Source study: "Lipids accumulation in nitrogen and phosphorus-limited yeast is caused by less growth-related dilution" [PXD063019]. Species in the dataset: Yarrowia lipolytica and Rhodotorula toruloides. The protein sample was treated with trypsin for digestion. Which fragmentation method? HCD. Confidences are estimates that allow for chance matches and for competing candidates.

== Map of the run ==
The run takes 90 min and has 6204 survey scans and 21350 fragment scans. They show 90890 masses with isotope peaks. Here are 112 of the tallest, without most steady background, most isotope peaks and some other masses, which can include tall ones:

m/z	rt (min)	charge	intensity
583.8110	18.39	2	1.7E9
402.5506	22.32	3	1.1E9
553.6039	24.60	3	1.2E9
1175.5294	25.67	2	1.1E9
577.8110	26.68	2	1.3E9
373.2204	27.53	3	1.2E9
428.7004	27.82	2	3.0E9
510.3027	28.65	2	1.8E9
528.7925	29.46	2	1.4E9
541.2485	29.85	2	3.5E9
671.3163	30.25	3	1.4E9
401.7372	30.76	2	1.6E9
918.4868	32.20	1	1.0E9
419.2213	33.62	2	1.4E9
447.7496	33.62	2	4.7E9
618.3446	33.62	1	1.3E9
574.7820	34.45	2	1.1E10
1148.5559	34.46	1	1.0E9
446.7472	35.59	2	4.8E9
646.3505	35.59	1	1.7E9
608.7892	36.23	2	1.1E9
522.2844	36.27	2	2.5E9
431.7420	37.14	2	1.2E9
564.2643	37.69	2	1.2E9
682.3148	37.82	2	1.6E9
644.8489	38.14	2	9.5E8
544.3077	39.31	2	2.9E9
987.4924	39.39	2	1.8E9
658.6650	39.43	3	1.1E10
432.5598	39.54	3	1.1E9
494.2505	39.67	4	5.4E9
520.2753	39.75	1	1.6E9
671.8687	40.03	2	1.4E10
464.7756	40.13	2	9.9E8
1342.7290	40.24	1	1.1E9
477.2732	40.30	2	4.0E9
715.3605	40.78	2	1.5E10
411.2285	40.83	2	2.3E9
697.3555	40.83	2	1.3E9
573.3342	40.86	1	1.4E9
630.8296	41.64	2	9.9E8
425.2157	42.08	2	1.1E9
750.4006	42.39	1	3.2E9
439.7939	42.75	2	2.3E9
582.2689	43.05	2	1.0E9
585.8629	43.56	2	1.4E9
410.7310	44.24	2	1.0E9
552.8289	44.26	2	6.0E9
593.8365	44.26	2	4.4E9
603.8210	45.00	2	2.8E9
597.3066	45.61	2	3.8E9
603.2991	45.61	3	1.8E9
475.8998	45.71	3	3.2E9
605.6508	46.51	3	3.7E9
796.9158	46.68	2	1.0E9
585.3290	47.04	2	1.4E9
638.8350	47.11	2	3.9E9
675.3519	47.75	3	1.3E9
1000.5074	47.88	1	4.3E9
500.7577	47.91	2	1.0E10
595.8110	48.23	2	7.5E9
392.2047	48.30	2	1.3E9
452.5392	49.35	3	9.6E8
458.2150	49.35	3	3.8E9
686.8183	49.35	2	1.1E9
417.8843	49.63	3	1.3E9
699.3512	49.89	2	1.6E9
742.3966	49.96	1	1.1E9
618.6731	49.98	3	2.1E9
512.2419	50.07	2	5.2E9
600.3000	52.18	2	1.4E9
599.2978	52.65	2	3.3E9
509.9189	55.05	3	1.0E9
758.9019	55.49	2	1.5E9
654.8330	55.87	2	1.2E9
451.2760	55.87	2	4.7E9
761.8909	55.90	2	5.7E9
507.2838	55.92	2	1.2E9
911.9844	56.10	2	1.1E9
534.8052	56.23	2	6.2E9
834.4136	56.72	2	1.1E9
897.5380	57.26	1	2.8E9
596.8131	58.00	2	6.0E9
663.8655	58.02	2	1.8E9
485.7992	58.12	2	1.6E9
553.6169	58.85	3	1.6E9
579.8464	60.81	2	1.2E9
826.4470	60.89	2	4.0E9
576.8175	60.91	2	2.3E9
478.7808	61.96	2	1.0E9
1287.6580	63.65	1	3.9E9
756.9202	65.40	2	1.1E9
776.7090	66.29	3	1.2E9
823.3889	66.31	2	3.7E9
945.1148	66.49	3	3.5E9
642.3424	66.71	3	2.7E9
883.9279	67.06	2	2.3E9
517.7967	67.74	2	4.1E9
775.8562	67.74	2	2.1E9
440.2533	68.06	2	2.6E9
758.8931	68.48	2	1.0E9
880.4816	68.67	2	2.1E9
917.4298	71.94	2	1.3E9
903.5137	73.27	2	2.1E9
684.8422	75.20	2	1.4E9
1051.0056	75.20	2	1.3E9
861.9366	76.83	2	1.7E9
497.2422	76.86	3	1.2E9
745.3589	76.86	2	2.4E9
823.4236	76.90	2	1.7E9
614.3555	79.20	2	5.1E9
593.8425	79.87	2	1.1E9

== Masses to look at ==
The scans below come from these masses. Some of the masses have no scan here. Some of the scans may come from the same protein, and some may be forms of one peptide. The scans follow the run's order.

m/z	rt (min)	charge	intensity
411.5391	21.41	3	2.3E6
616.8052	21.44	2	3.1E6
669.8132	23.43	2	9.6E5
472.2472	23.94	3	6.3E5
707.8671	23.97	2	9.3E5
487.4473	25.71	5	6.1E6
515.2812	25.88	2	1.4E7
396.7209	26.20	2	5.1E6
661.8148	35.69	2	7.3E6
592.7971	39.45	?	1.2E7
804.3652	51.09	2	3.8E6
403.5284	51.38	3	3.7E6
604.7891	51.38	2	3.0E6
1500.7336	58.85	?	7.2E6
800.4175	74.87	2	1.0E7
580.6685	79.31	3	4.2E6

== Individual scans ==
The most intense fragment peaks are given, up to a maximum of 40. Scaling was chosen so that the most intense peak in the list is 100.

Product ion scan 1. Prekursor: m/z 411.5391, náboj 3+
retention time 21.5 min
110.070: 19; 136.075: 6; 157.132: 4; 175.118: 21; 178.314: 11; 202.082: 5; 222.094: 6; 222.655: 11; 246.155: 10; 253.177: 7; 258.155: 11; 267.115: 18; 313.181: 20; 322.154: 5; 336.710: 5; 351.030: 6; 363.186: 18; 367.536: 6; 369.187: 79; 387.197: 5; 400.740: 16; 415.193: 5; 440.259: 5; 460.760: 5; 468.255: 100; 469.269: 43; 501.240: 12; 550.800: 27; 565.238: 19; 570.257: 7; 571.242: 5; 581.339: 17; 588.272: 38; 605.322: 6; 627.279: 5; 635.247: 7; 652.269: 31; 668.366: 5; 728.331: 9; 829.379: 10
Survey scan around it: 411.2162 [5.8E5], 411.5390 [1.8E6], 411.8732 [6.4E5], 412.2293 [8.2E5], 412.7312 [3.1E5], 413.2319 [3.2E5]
Call: RPDVLSNEM[+15.9949]R
Confidence: secure, 99%
Close rivals: none close
Assignments:
| m/z | ion |
|---|---|
| 175.12 | y1+ |
| 202.08 | int. SN |
| 258.16 | y2-CH4SO+ |
| 322.15 | y2+ |
| 369.19 | b3+ |
| 387.20 | y3-CH4SO+ |
| 440.26 | a4+ |
| 468.26 | b4+ |
| 501.24 | y4-CH4SO+ |
| 565.24 | y4+ |
| 581.34 | b5+ |
| 588.27 | y5-CH4SO+ |
| 635.25 | y5-NH3+ |
| 652.27 | y5+ |
| 668.37 | b6+ |

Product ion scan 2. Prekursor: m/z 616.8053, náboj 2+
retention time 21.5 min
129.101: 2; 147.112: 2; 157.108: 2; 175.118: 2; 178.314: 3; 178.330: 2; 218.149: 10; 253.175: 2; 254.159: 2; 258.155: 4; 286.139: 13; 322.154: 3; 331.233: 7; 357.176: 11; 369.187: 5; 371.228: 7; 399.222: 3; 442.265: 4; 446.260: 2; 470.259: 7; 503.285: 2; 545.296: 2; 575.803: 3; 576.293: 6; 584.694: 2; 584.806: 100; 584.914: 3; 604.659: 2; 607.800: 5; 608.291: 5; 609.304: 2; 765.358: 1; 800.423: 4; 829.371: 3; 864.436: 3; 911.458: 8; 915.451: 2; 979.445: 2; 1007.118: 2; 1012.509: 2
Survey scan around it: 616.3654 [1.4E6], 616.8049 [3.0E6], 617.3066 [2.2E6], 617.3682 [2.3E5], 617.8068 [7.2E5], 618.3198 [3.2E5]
The same neutral mass as scan 1, at another charge and at about the same time. Shared peaks include scan 1's b3+, y1+ and y2+.
Call: RPDVLSNEM[+15.9949]R
Confidence: probable, 90%
Close rivals: none close
Assignments:
| m/z | ion |
|---|---|
| 157.11 | y1-H2O+ |
| 175.12 | y1+ |
| 254.16 | b2+ |
| 258.16 | y2-CH4SO+ |
| 322.15 | y2+ |
| 369.19 | b3+ |
| 584.81 | p-CH4SO++ |
| 607.80 | p-H2O++ |
| 608.29 | p-NH3++ |
| 765.36 | y6+ |
| 800.42 | y7-CH4SO+ |
| 864.44 | y7+ |
| 911.46 | b8+ |
| 915.45 | y8-CH4SO+ |
| 979.45 | y8+ |
| 1012.51 | y9-CH4SO+ |

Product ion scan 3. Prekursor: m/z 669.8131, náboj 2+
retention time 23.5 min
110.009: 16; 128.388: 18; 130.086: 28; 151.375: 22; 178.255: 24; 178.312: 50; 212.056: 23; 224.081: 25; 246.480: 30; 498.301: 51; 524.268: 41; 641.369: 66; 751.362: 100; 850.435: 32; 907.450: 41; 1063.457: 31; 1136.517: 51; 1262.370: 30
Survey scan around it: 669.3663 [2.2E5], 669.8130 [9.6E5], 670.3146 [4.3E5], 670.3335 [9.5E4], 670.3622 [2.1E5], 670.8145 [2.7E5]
Call: TTNDGVSQEM[+15.9949]LK
Confidence: probable, 90%
Close rivals: none close
Assignments:
| m/z | ion |
|---|---|
| 130.09 | y1-NH3+ |
| 751.36 | y6+ |
| 850.44 | y7+ |
| 907.45 | y8+ |
| 1136.52 | y10+ |

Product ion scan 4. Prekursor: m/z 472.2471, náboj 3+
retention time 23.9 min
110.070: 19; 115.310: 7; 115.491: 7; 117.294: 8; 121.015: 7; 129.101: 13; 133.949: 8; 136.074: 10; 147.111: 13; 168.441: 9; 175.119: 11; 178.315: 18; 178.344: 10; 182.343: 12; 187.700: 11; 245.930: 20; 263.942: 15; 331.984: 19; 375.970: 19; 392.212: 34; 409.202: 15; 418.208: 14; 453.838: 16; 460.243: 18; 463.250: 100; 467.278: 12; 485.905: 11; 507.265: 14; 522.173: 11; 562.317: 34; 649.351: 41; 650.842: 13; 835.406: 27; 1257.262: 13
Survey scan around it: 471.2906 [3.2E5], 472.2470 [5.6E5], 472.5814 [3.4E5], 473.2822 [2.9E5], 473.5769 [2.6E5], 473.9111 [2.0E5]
Call: NALHAASTSVASASK
Confidence: secure, 98%
Close rivals: none close
Assignments:
| m/z | ion |
|---|---|
| 110.07 | Imm-H |
| 129.10 | y1-H2O+ |
| 147.11 | y1+ |
| 392.21 | y4+ |
| 418.21 | b9-H2O++ |
| 463.25 | y5+ |
| 507.27 | b5+ |
| 562.32 | y6+ |
| 649.35 | y7+ |
| 650.84 | y14++ |
| 835.41 | b9-H2O+ |

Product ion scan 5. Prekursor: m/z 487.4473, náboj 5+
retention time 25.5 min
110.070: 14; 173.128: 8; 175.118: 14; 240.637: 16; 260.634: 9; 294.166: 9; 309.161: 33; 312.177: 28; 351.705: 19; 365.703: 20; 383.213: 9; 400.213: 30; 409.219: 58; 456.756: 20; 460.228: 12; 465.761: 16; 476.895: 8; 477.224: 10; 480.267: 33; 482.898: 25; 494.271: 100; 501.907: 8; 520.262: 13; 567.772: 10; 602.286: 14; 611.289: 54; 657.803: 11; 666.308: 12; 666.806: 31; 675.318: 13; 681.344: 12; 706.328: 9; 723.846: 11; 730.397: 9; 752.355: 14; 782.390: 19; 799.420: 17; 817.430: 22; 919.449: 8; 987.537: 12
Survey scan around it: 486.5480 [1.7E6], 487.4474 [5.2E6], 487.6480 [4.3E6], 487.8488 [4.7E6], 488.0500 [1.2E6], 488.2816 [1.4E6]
Call: HRPEPLSLGPQSSQHTSNPAHR
Confidence: secure, 99%
Close rivals: none close
Assignments:
| m/z | ion |
|---|---|
| 110.07 | Imm-H |
| 175.12 | y1+ |
| 240.64 | y4++ |
| 260.63 | b4++ |
| 294.17 | b2+ |
| 309.16 | b5++ |
| 312.18 | y2+ |
| 365.70 | b6++ |
| 383.21 | y3+ |
| 400.21 | b7-H2O++ |
| 409.22 | b7++ |
| 456.76 | b8-H2O++ |
| 460.23 | y8++ |
| 465.76 | b8++ |
| 480.27 | y4+ |
| 482.90 | y13+++ |
| 494.27 | b9++ |
| 501.91 | y14+++ |
| 520.26 | b4+ |
| 567.77 | y10++ |
| 602.29 | y11-H2O++ |
| 611.29 | y11++ |
| 666.31 | y12-H2O++ |
| 666.81 | y12-NH3++ |
| 675.32 | y12++ |
| 681.34 | y6+ |
| 723.85 | y13++ |
| 730.40 | b6+ |
| 752.36 | y14++ |
| 782.39 | y7+ |
| 799.42 | b7-H2O+ |
| 817.43 | b7+ |
| 919.45 | y8+ |
| 987.54 | b9+ |

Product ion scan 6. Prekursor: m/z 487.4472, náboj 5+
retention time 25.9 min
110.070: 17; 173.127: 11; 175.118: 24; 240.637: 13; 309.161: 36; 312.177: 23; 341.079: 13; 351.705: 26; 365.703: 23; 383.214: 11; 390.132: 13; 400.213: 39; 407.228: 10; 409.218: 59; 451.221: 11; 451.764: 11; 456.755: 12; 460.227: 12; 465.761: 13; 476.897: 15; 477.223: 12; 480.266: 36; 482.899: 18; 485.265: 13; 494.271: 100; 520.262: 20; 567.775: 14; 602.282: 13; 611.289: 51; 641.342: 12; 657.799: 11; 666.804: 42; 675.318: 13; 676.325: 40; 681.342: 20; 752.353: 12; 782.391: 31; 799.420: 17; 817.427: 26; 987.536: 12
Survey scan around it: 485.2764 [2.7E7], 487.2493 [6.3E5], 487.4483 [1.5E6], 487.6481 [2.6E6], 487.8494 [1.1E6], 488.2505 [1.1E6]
The same precursor as scan 5 and at about the same time. Recurring here: that scan's y6+, y7+, y8++, y10++, y11++, y12++, y13+++ and y14++.
Call: HRPEPLSLGPQSSQHTSNPAHR
Confidence: secure, 99%
Close rivals: none close
Assignments:
| m/z | ion |
|---|---|
| 110.07 | Imm-H |
| 175.12 | y1+ |
| 240.64 | y4++ |
| 309.16 | b5++ |
| 312.18 | y2+ |
| 365.70 | b6++ |
| 383.21 | y3+ |
| 400.21 | b7-H2O++ |
| 409.22 | b7++ |
| 451.22 | y8-H2O++ |
| 456.76 | b8-H2O++ |
| 460.23 | y8++ |
| 465.76 | b8++ |
| 480.27 | y4+ |
| 482.90 | y13+++ |
| 485.27 | b9-H2O++ |
| 494.27 | b9++ |
| 520.26 | b4+ |
| 567.78 | y10++ |
| 602.28 | y11-H2O++ |
| 611.29 | y11++ |
| 641.34 | b12-H2O++ |
| 666.80 | y12-NH3++ |
| 675.32 | y12++ |
| 681.34 | y6+ |
| 752.35 | y14++ |
| 782.39 | y7+ |
| 799.42 | b7-H2O+ |
| 817.43 | b7+ |
| 987.54 | b9+ |

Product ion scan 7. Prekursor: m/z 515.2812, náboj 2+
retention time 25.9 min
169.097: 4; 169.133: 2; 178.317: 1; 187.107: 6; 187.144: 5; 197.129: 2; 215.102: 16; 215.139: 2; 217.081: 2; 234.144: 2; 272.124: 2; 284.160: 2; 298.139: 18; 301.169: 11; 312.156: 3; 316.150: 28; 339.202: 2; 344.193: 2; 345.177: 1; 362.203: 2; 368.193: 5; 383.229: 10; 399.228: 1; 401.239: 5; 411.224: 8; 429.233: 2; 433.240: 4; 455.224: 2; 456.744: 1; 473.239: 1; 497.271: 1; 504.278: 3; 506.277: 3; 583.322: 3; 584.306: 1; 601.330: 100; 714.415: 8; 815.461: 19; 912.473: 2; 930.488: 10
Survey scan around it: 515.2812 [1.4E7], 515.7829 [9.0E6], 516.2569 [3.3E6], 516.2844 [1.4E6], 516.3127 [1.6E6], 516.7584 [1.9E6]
Call: VDTLPAAQSK
Confidence: secure, 99%
Close rivals: none close
Assignments:
| m/z | ion |
|---|---|
| 169.10 | int. PA |
| 187.11 | a2+ |
| 187.14 | int. TL-CO |
| 197.13 | int. TL-H2O |
| 215.10 | b2+ |
| 215.14 | int. TL |
| 217.08 | int. DT |
| 234.14 | y2+ |
| 298.14 | b3-H2O+ |
| 301.17 | y6++ |
| 316.15 | b3+ |
| 344.19 | y3-H2O+ |
| 345.18 | y3-NH3+ |
| 362.20 | y3+ |
| 368.19 | int. PAAQ |
| 383.23 | int. TLPA |
| 399.23 | y8-H2O++ |
| 401.24 | a4+ |
| 411.22 | b4-H2O+ |
| 429.23 | b4+ |
| 433.24 | y4+ |
| 455.22 | int. PAAQS |
| 456.74 | y9-H2O++ |
| 504.28 | y5+ |
| 506.28 | p-H2O++ |
| 583.32 | y6-H2O+ |
| 584.31 | y6-NH3+ |
| 601.33 | y6+ |
| 714.42 | y7+ |
| 815.46 | y8+ |
| 912.47 | y9-H2O+ |
| 930.49 | y9+ |

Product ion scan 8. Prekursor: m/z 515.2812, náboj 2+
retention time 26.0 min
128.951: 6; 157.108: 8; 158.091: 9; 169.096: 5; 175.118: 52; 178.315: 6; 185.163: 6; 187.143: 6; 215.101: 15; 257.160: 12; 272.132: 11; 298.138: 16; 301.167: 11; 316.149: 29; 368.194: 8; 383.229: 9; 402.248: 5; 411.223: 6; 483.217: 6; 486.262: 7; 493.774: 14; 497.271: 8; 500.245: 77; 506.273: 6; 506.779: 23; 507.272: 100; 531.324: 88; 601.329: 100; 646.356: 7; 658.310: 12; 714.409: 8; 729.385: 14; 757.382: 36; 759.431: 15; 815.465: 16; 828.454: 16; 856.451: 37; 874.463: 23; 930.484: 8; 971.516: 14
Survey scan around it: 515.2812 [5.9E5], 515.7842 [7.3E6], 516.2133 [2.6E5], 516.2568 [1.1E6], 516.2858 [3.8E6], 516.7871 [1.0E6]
The same precursor as scan 7 and at about the same time. Shared peaks include scan 7's b2+, b3+, y6+, y6++, y7+, y8+ and y9+.
Call: VDTLPAAQSK
Confidence: probable, 90%
Close rivals: none close
Assignments:
| m/z | ion |
|---|---|
| 215.10 | b2+ |
| 298.14 | b3-H2O+ |
| 301.17 | y6++ |
| 316.15 | b3+ |
| 368.19 | int. PAAQ |
| 383.23 | int. TLPA |
| 411.22 | b4-H2O+ |
| 486.26 | y5-H2O+ |
| 506.27 | p-H2O++ |
| 601.33 | y6+ |
| 714.41 | y7+ |
| 815.47 | y8+ |
| 930.48 | y9+ |

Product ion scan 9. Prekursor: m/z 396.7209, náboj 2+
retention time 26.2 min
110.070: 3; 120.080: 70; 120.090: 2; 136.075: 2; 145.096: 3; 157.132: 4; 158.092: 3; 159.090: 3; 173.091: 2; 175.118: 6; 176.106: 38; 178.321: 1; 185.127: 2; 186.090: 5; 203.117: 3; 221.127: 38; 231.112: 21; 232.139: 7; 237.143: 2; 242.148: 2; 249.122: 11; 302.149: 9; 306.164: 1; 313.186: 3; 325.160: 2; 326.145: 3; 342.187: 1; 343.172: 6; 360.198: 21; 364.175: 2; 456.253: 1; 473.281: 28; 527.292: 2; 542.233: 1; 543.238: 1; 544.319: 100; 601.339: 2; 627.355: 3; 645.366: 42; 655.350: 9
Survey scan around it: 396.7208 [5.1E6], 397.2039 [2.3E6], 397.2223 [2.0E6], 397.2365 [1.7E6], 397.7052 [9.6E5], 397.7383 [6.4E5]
Call: FTAIQGR
Confidence: secure, 99%
Close rivals: none close
Assignments:
| m/z | ion |
|---|---|
| 120.08 | Imm-F |
| 145.10 | int. TA-CO |
| 157.13 | int. AI-CO |
| 158.09 | y1-NH3+ |
| 173.09 | int. TA |
| 175.12 | y1+ |
| 185.13 | int. AI |
| 221.13 | a2+ |
| 231.11 | b2-H2O+ |
| 232.14 | y2+ |
| 237.14 | y4++ |
| 242.15 | int. IQ |
| 249.12 | b2+ |
| 302.15 | b3-H2O+ |
| 313.19 | int. AIQ |
| 342.19 | y3-H2O+ |
| 343.17 | y3-NH3+ |
| 360.20 | y3+ |
| 456.25 | y4-NH3+ |
| 473.28 | y4+ |
| 527.29 | y5-NH3+ |
| 544.32 | y5+ |
| 627.36 | y6-H2O+ |
| 645.37 | y6+ |

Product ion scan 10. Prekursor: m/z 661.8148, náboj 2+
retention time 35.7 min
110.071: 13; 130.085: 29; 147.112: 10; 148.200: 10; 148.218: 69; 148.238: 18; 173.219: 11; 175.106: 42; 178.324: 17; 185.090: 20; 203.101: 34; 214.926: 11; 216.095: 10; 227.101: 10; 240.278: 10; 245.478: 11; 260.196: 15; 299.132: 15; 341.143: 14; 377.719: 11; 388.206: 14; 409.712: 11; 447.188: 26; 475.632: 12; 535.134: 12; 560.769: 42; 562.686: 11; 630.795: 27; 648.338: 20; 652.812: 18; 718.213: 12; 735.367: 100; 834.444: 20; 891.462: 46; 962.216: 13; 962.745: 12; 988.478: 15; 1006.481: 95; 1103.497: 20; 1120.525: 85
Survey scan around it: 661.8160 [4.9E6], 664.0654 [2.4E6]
Compared with scan 3, the neutral mass is about 16.00 Da lighter. Moved by the same mass: scan 3's y6+ to 735.37, y7+ to 834.44, y8+ to 891.46, y10+ to 1120.53.
Call: TTNDGVSQEMLK
Confidence: secure, 99%
Close rivals: none close
Assignments:
| m/z | ion |
|---|---|
| 130.09 | y1-NH3+ |
| 147.11 | y1+ |
| 175.11 | a2+ |
| 185.09 | b2-H2O+ |
| 203.10 | b2+ |
| 216.10 | int. TN |
| 260.20 | y2+ |
| 299.13 | b3-H2O+ |
| 560.77 | y10++ |
| 648.34 | y5+ |
| 652.81 | p-H2O++ |
| 735.37 | y6+ |
| 834.44 | y7+ |
| 891.46 | y8+ |
| 988.48 | y9-H2O+ |
| 1006.48 | y9+ |
| 1103.50 | y10-NH3+ |
| 1120.53 | y10+ |

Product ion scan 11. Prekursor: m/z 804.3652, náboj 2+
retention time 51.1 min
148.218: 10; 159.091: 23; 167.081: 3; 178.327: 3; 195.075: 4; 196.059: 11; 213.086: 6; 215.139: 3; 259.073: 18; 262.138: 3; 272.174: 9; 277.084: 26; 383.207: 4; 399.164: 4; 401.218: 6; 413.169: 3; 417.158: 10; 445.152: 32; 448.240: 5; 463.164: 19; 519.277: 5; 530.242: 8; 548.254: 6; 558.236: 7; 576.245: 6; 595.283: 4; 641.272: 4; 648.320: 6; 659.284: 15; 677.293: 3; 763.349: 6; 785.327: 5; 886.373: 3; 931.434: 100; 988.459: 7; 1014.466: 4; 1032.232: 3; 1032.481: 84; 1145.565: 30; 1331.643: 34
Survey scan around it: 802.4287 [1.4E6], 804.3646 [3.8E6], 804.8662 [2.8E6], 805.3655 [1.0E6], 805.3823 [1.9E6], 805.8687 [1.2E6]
Call: EM[+15.9949]WITPADEASVDK
Confidence: secure, 99%
Close rivals: none close
Assignments:
| m/z | ion |
|---|---|
| 159.09 | Imm-W |
| 213.09 | b2-CH4SO+ |
| 215.14 | int. IT |
| 259.07 | b2-H2O+ |
| 262.14 | y2+ |
| 277.08 | b2+ |
| 383.21 | int. WIT-H2O |
| 399.16 | b3-CH4SO+ |
| 401.22 | int. WIT |
| 413.17 | int. PADE |
| 445.15 | b3-H2O+ |
| 448.24 | y4+ |
| 463.16 | b3+ |
| 519.28 | y5+ |
| 548.25 | a4+ |
| 558.24 | b4-H2O+ |
| 576.25 | b4+ |
| 648.32 | y6+ |
| 659.28 | b5-H2O+ |
| 677.29 | b5+ |
| 763.35 | y7+ |
| 931.43 | y9+ |
| 1014.47 | y10-H2O+ |
| 1032.48 | y10+ |
| 1145.57 | y11+ |
| 1331.64 | y12+ |

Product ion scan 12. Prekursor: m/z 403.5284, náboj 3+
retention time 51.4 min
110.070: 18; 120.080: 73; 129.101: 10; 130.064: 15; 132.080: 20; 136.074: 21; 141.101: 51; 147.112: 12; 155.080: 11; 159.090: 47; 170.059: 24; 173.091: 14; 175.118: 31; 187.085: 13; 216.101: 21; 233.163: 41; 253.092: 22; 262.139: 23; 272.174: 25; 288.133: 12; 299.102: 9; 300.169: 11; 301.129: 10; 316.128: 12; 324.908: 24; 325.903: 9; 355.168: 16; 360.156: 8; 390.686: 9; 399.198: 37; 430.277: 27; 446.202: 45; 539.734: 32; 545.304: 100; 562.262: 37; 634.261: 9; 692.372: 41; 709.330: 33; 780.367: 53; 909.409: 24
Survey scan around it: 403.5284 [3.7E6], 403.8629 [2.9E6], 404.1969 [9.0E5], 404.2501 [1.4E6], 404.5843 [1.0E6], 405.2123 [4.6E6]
Call: LWEAFYHDK
Confidence: secure, 99%
Close rivals: none close
Assignments:
| m/z | ion |
|---|---|
| 110.07 | Imm-H |
| 120.08 | Imm-F |
| 129.10 | y1-H2O+ |
| 136.07 | Imm-Y |
| 147.11 | y1+ |
| 159.09 | Imm-W |
| 253.09 | int. HD |
| 262.14 | y2+ |
| 272.17 | a2+ |
| 288.13 | int. WE-CO |
| 300.17 | b2+ |
| 301.13 | int. YH |
| 316.13 | int. WE |
| 355.17 | y5++ |
| 390.69 | y6++ |
| 399.20 | y3+ |
| 446.20 | y7-H2O++ |
| 539.73 | y8-NH3++ |
| 562.26 | y4+ |
| 709.33 | y5+ |
| 780.37 | y6+ |
| 909.41 | y7+ |

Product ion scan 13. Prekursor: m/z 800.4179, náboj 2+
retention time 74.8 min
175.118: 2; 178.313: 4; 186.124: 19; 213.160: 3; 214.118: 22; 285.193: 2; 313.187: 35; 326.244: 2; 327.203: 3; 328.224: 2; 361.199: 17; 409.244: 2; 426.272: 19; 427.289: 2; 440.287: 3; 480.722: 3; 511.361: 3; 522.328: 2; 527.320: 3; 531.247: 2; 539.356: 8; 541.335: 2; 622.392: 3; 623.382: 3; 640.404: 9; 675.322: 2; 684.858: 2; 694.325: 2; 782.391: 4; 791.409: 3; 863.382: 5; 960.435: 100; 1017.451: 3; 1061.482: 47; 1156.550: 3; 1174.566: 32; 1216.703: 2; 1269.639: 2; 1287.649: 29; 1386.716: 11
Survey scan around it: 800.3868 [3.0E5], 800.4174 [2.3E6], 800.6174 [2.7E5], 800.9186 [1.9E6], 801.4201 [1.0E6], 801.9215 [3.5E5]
Call: NVVLLTPGMAQDWR
Confidence: secure, 99%
Close rivals: none close
Assignments:
| m/z | ion |
|---|---|
| 175.12 | y1+ |
| 186.12 | a2+ |
| 213.16 | int. VL |
| 214.12 | b2+ |
| 285.19 | a3+ |
| 313.19 | b3+ |
| 326.24 | int. VLL |
| 328.22 | int. LLT |
| 361.20 | y2+ |
| 409.24 | b4-NH3+ |
| 426.27 | b4+ |
| 427.29 | int. VLLT |
| 480.72 | y8++ |
| 511.36 | a5+ |
| 522.33 | b5-NH3+ |
| 531.25 | y9++ |
| 539.36 | b5+ |
| 622.39 | b6-H2O+ |
| 623.38 | b6-NH3+ |
| 640.40 | b6+ |
| 675.32 | y5+ |
| 684.86 | y12-H2O++ |
| 791.41 | p-H2O++ |
| 863.38 | y7+ |
| 960.44 | y8+ |
| 1061.48 | y9+ |
| 1156.55 | y10-H2O+ |
| 1174.57 | y10+ |
| 1269.64 | y11-H2O+ |
| 1287.65 | y11+ |
| 1386.72 | y12+ |

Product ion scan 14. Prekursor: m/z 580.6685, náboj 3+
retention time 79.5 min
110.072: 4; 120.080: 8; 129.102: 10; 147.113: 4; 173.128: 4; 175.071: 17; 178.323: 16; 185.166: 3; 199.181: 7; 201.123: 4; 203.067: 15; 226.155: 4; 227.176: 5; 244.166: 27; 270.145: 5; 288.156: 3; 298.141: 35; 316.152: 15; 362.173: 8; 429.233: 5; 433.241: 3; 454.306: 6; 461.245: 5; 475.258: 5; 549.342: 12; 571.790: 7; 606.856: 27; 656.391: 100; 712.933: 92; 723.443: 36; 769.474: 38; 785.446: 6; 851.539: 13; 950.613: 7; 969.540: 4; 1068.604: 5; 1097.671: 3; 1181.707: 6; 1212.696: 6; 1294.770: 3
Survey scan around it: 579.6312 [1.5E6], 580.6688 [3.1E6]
Call: DSLIVDFVKPTAPLPK
Confidence: secure, 99%
Close rivals: none close
Assignments:
| m/z | ion |
|---|---|
| 120.08 | Imm-F |
| 129.10 | y1-H2O+ |
| 147.11 | y1+ |
| 173.13 | int. SL-CO |
| 175.07 | a2+ |
| 199.18 | int. LI-CO |
| 201.12 | int. SL |
| 203.07 | b2+ |
| 226.16 | y2-H2O+ |
| 227.18 | int. LI |
| 244.17 | y2+ |
| 270.15 | int. PTA |
| 288.16 | a3+ |
| 298.14 | b3-H2O+ |
| 316.15 | b3+ |
| 362.17 | int. VDF |
| 429.23 | b4+ |
| 454.31 | y4+ |
| 461.25 | int. VDFV |
| 475.26 | int. IVDF |
| 549.34 | y10++ |
| 606.86 | y11++ |
| 656.39 | y12++ |
| 712.93 | y13++ |
| 723.44 | y7+ |
| 769.47 | y14++ |
| 851.54 | y8+ |
| 950.61 | y9+ |
| 1097.67 | y10+ |
| 1212.70 | y11+ |

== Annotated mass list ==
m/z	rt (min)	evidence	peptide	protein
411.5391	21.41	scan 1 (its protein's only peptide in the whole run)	RPDVLSNEM[+15.9949]R	AP complex subunit beta (A0A061BE65) (rests on one peptide)
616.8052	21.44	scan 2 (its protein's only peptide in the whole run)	RPDVLSNEM[+15.9949]R	AP complex subunit beta (A0A061BE65) (rests on one peptide)
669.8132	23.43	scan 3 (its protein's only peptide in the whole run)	TTNDGVSQEM[+15.9949]LK	AP-2 complex subunit alpha (A0A0K3CG15) (rests on one peptide)
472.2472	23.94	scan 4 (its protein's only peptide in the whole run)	NALHAASTSVASASK	RHTO0S12e03400g2_1 (A0A061BH77) (rests on one peptide)
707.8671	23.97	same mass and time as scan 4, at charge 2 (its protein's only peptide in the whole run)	NALHAASTSVASASK	RHTO0S12e03400g2_1 (A0A061BH77) (rests on one peptide)
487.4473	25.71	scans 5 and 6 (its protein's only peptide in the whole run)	HRPEPLSLGPQSSQHTSNPAHR	RHTO0S05e07888g1_1 (A0A061B1F9) (rests on one peptide)
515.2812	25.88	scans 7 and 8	VDTLPAAQSK	Chitin synthase (A0A0K3CGD5)
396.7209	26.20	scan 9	FTAIQGR	Chitin synthase (A0A0K3CGD5)
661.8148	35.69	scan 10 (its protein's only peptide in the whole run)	TTNDGVSQEMLK	AP-2 complex subunit alpha (A0A0K3CG15) (rests on one peptide)
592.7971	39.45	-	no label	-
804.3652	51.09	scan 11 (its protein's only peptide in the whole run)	EM[+15.9949]WITPADEASVDK	Regulator of volume decrease after cellular swelling-domain containing protein (A0A0K3CQX0) (rests on one peptide)
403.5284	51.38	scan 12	LWEAFYHDK	Chitin synthase (A0A0K3CGD5)
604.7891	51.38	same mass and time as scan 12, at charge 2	LWEAFYHDK	Chitin synthase (A0A0K3CGD5)
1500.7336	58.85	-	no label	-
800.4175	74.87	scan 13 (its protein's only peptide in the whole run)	NVVLLTPGMAQDWR	Hamartin protein-domain containing protein (A0A0K3CH82) (rests on one peptide)
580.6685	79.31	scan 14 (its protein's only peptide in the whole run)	DSLIVDFVKPTAPLPK	RHTO0S04e05622g1_1 (A0A061AXR2) (rests on one peptide)

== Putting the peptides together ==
- Scans 7, 8, 9 and 12: 3 peptides of Chitin synthase (FGENESH: predicted gene_6.420, A0A0K3CGD5). These scans cover residues 426-434, 495-501 and 849-858 of its 979 residues.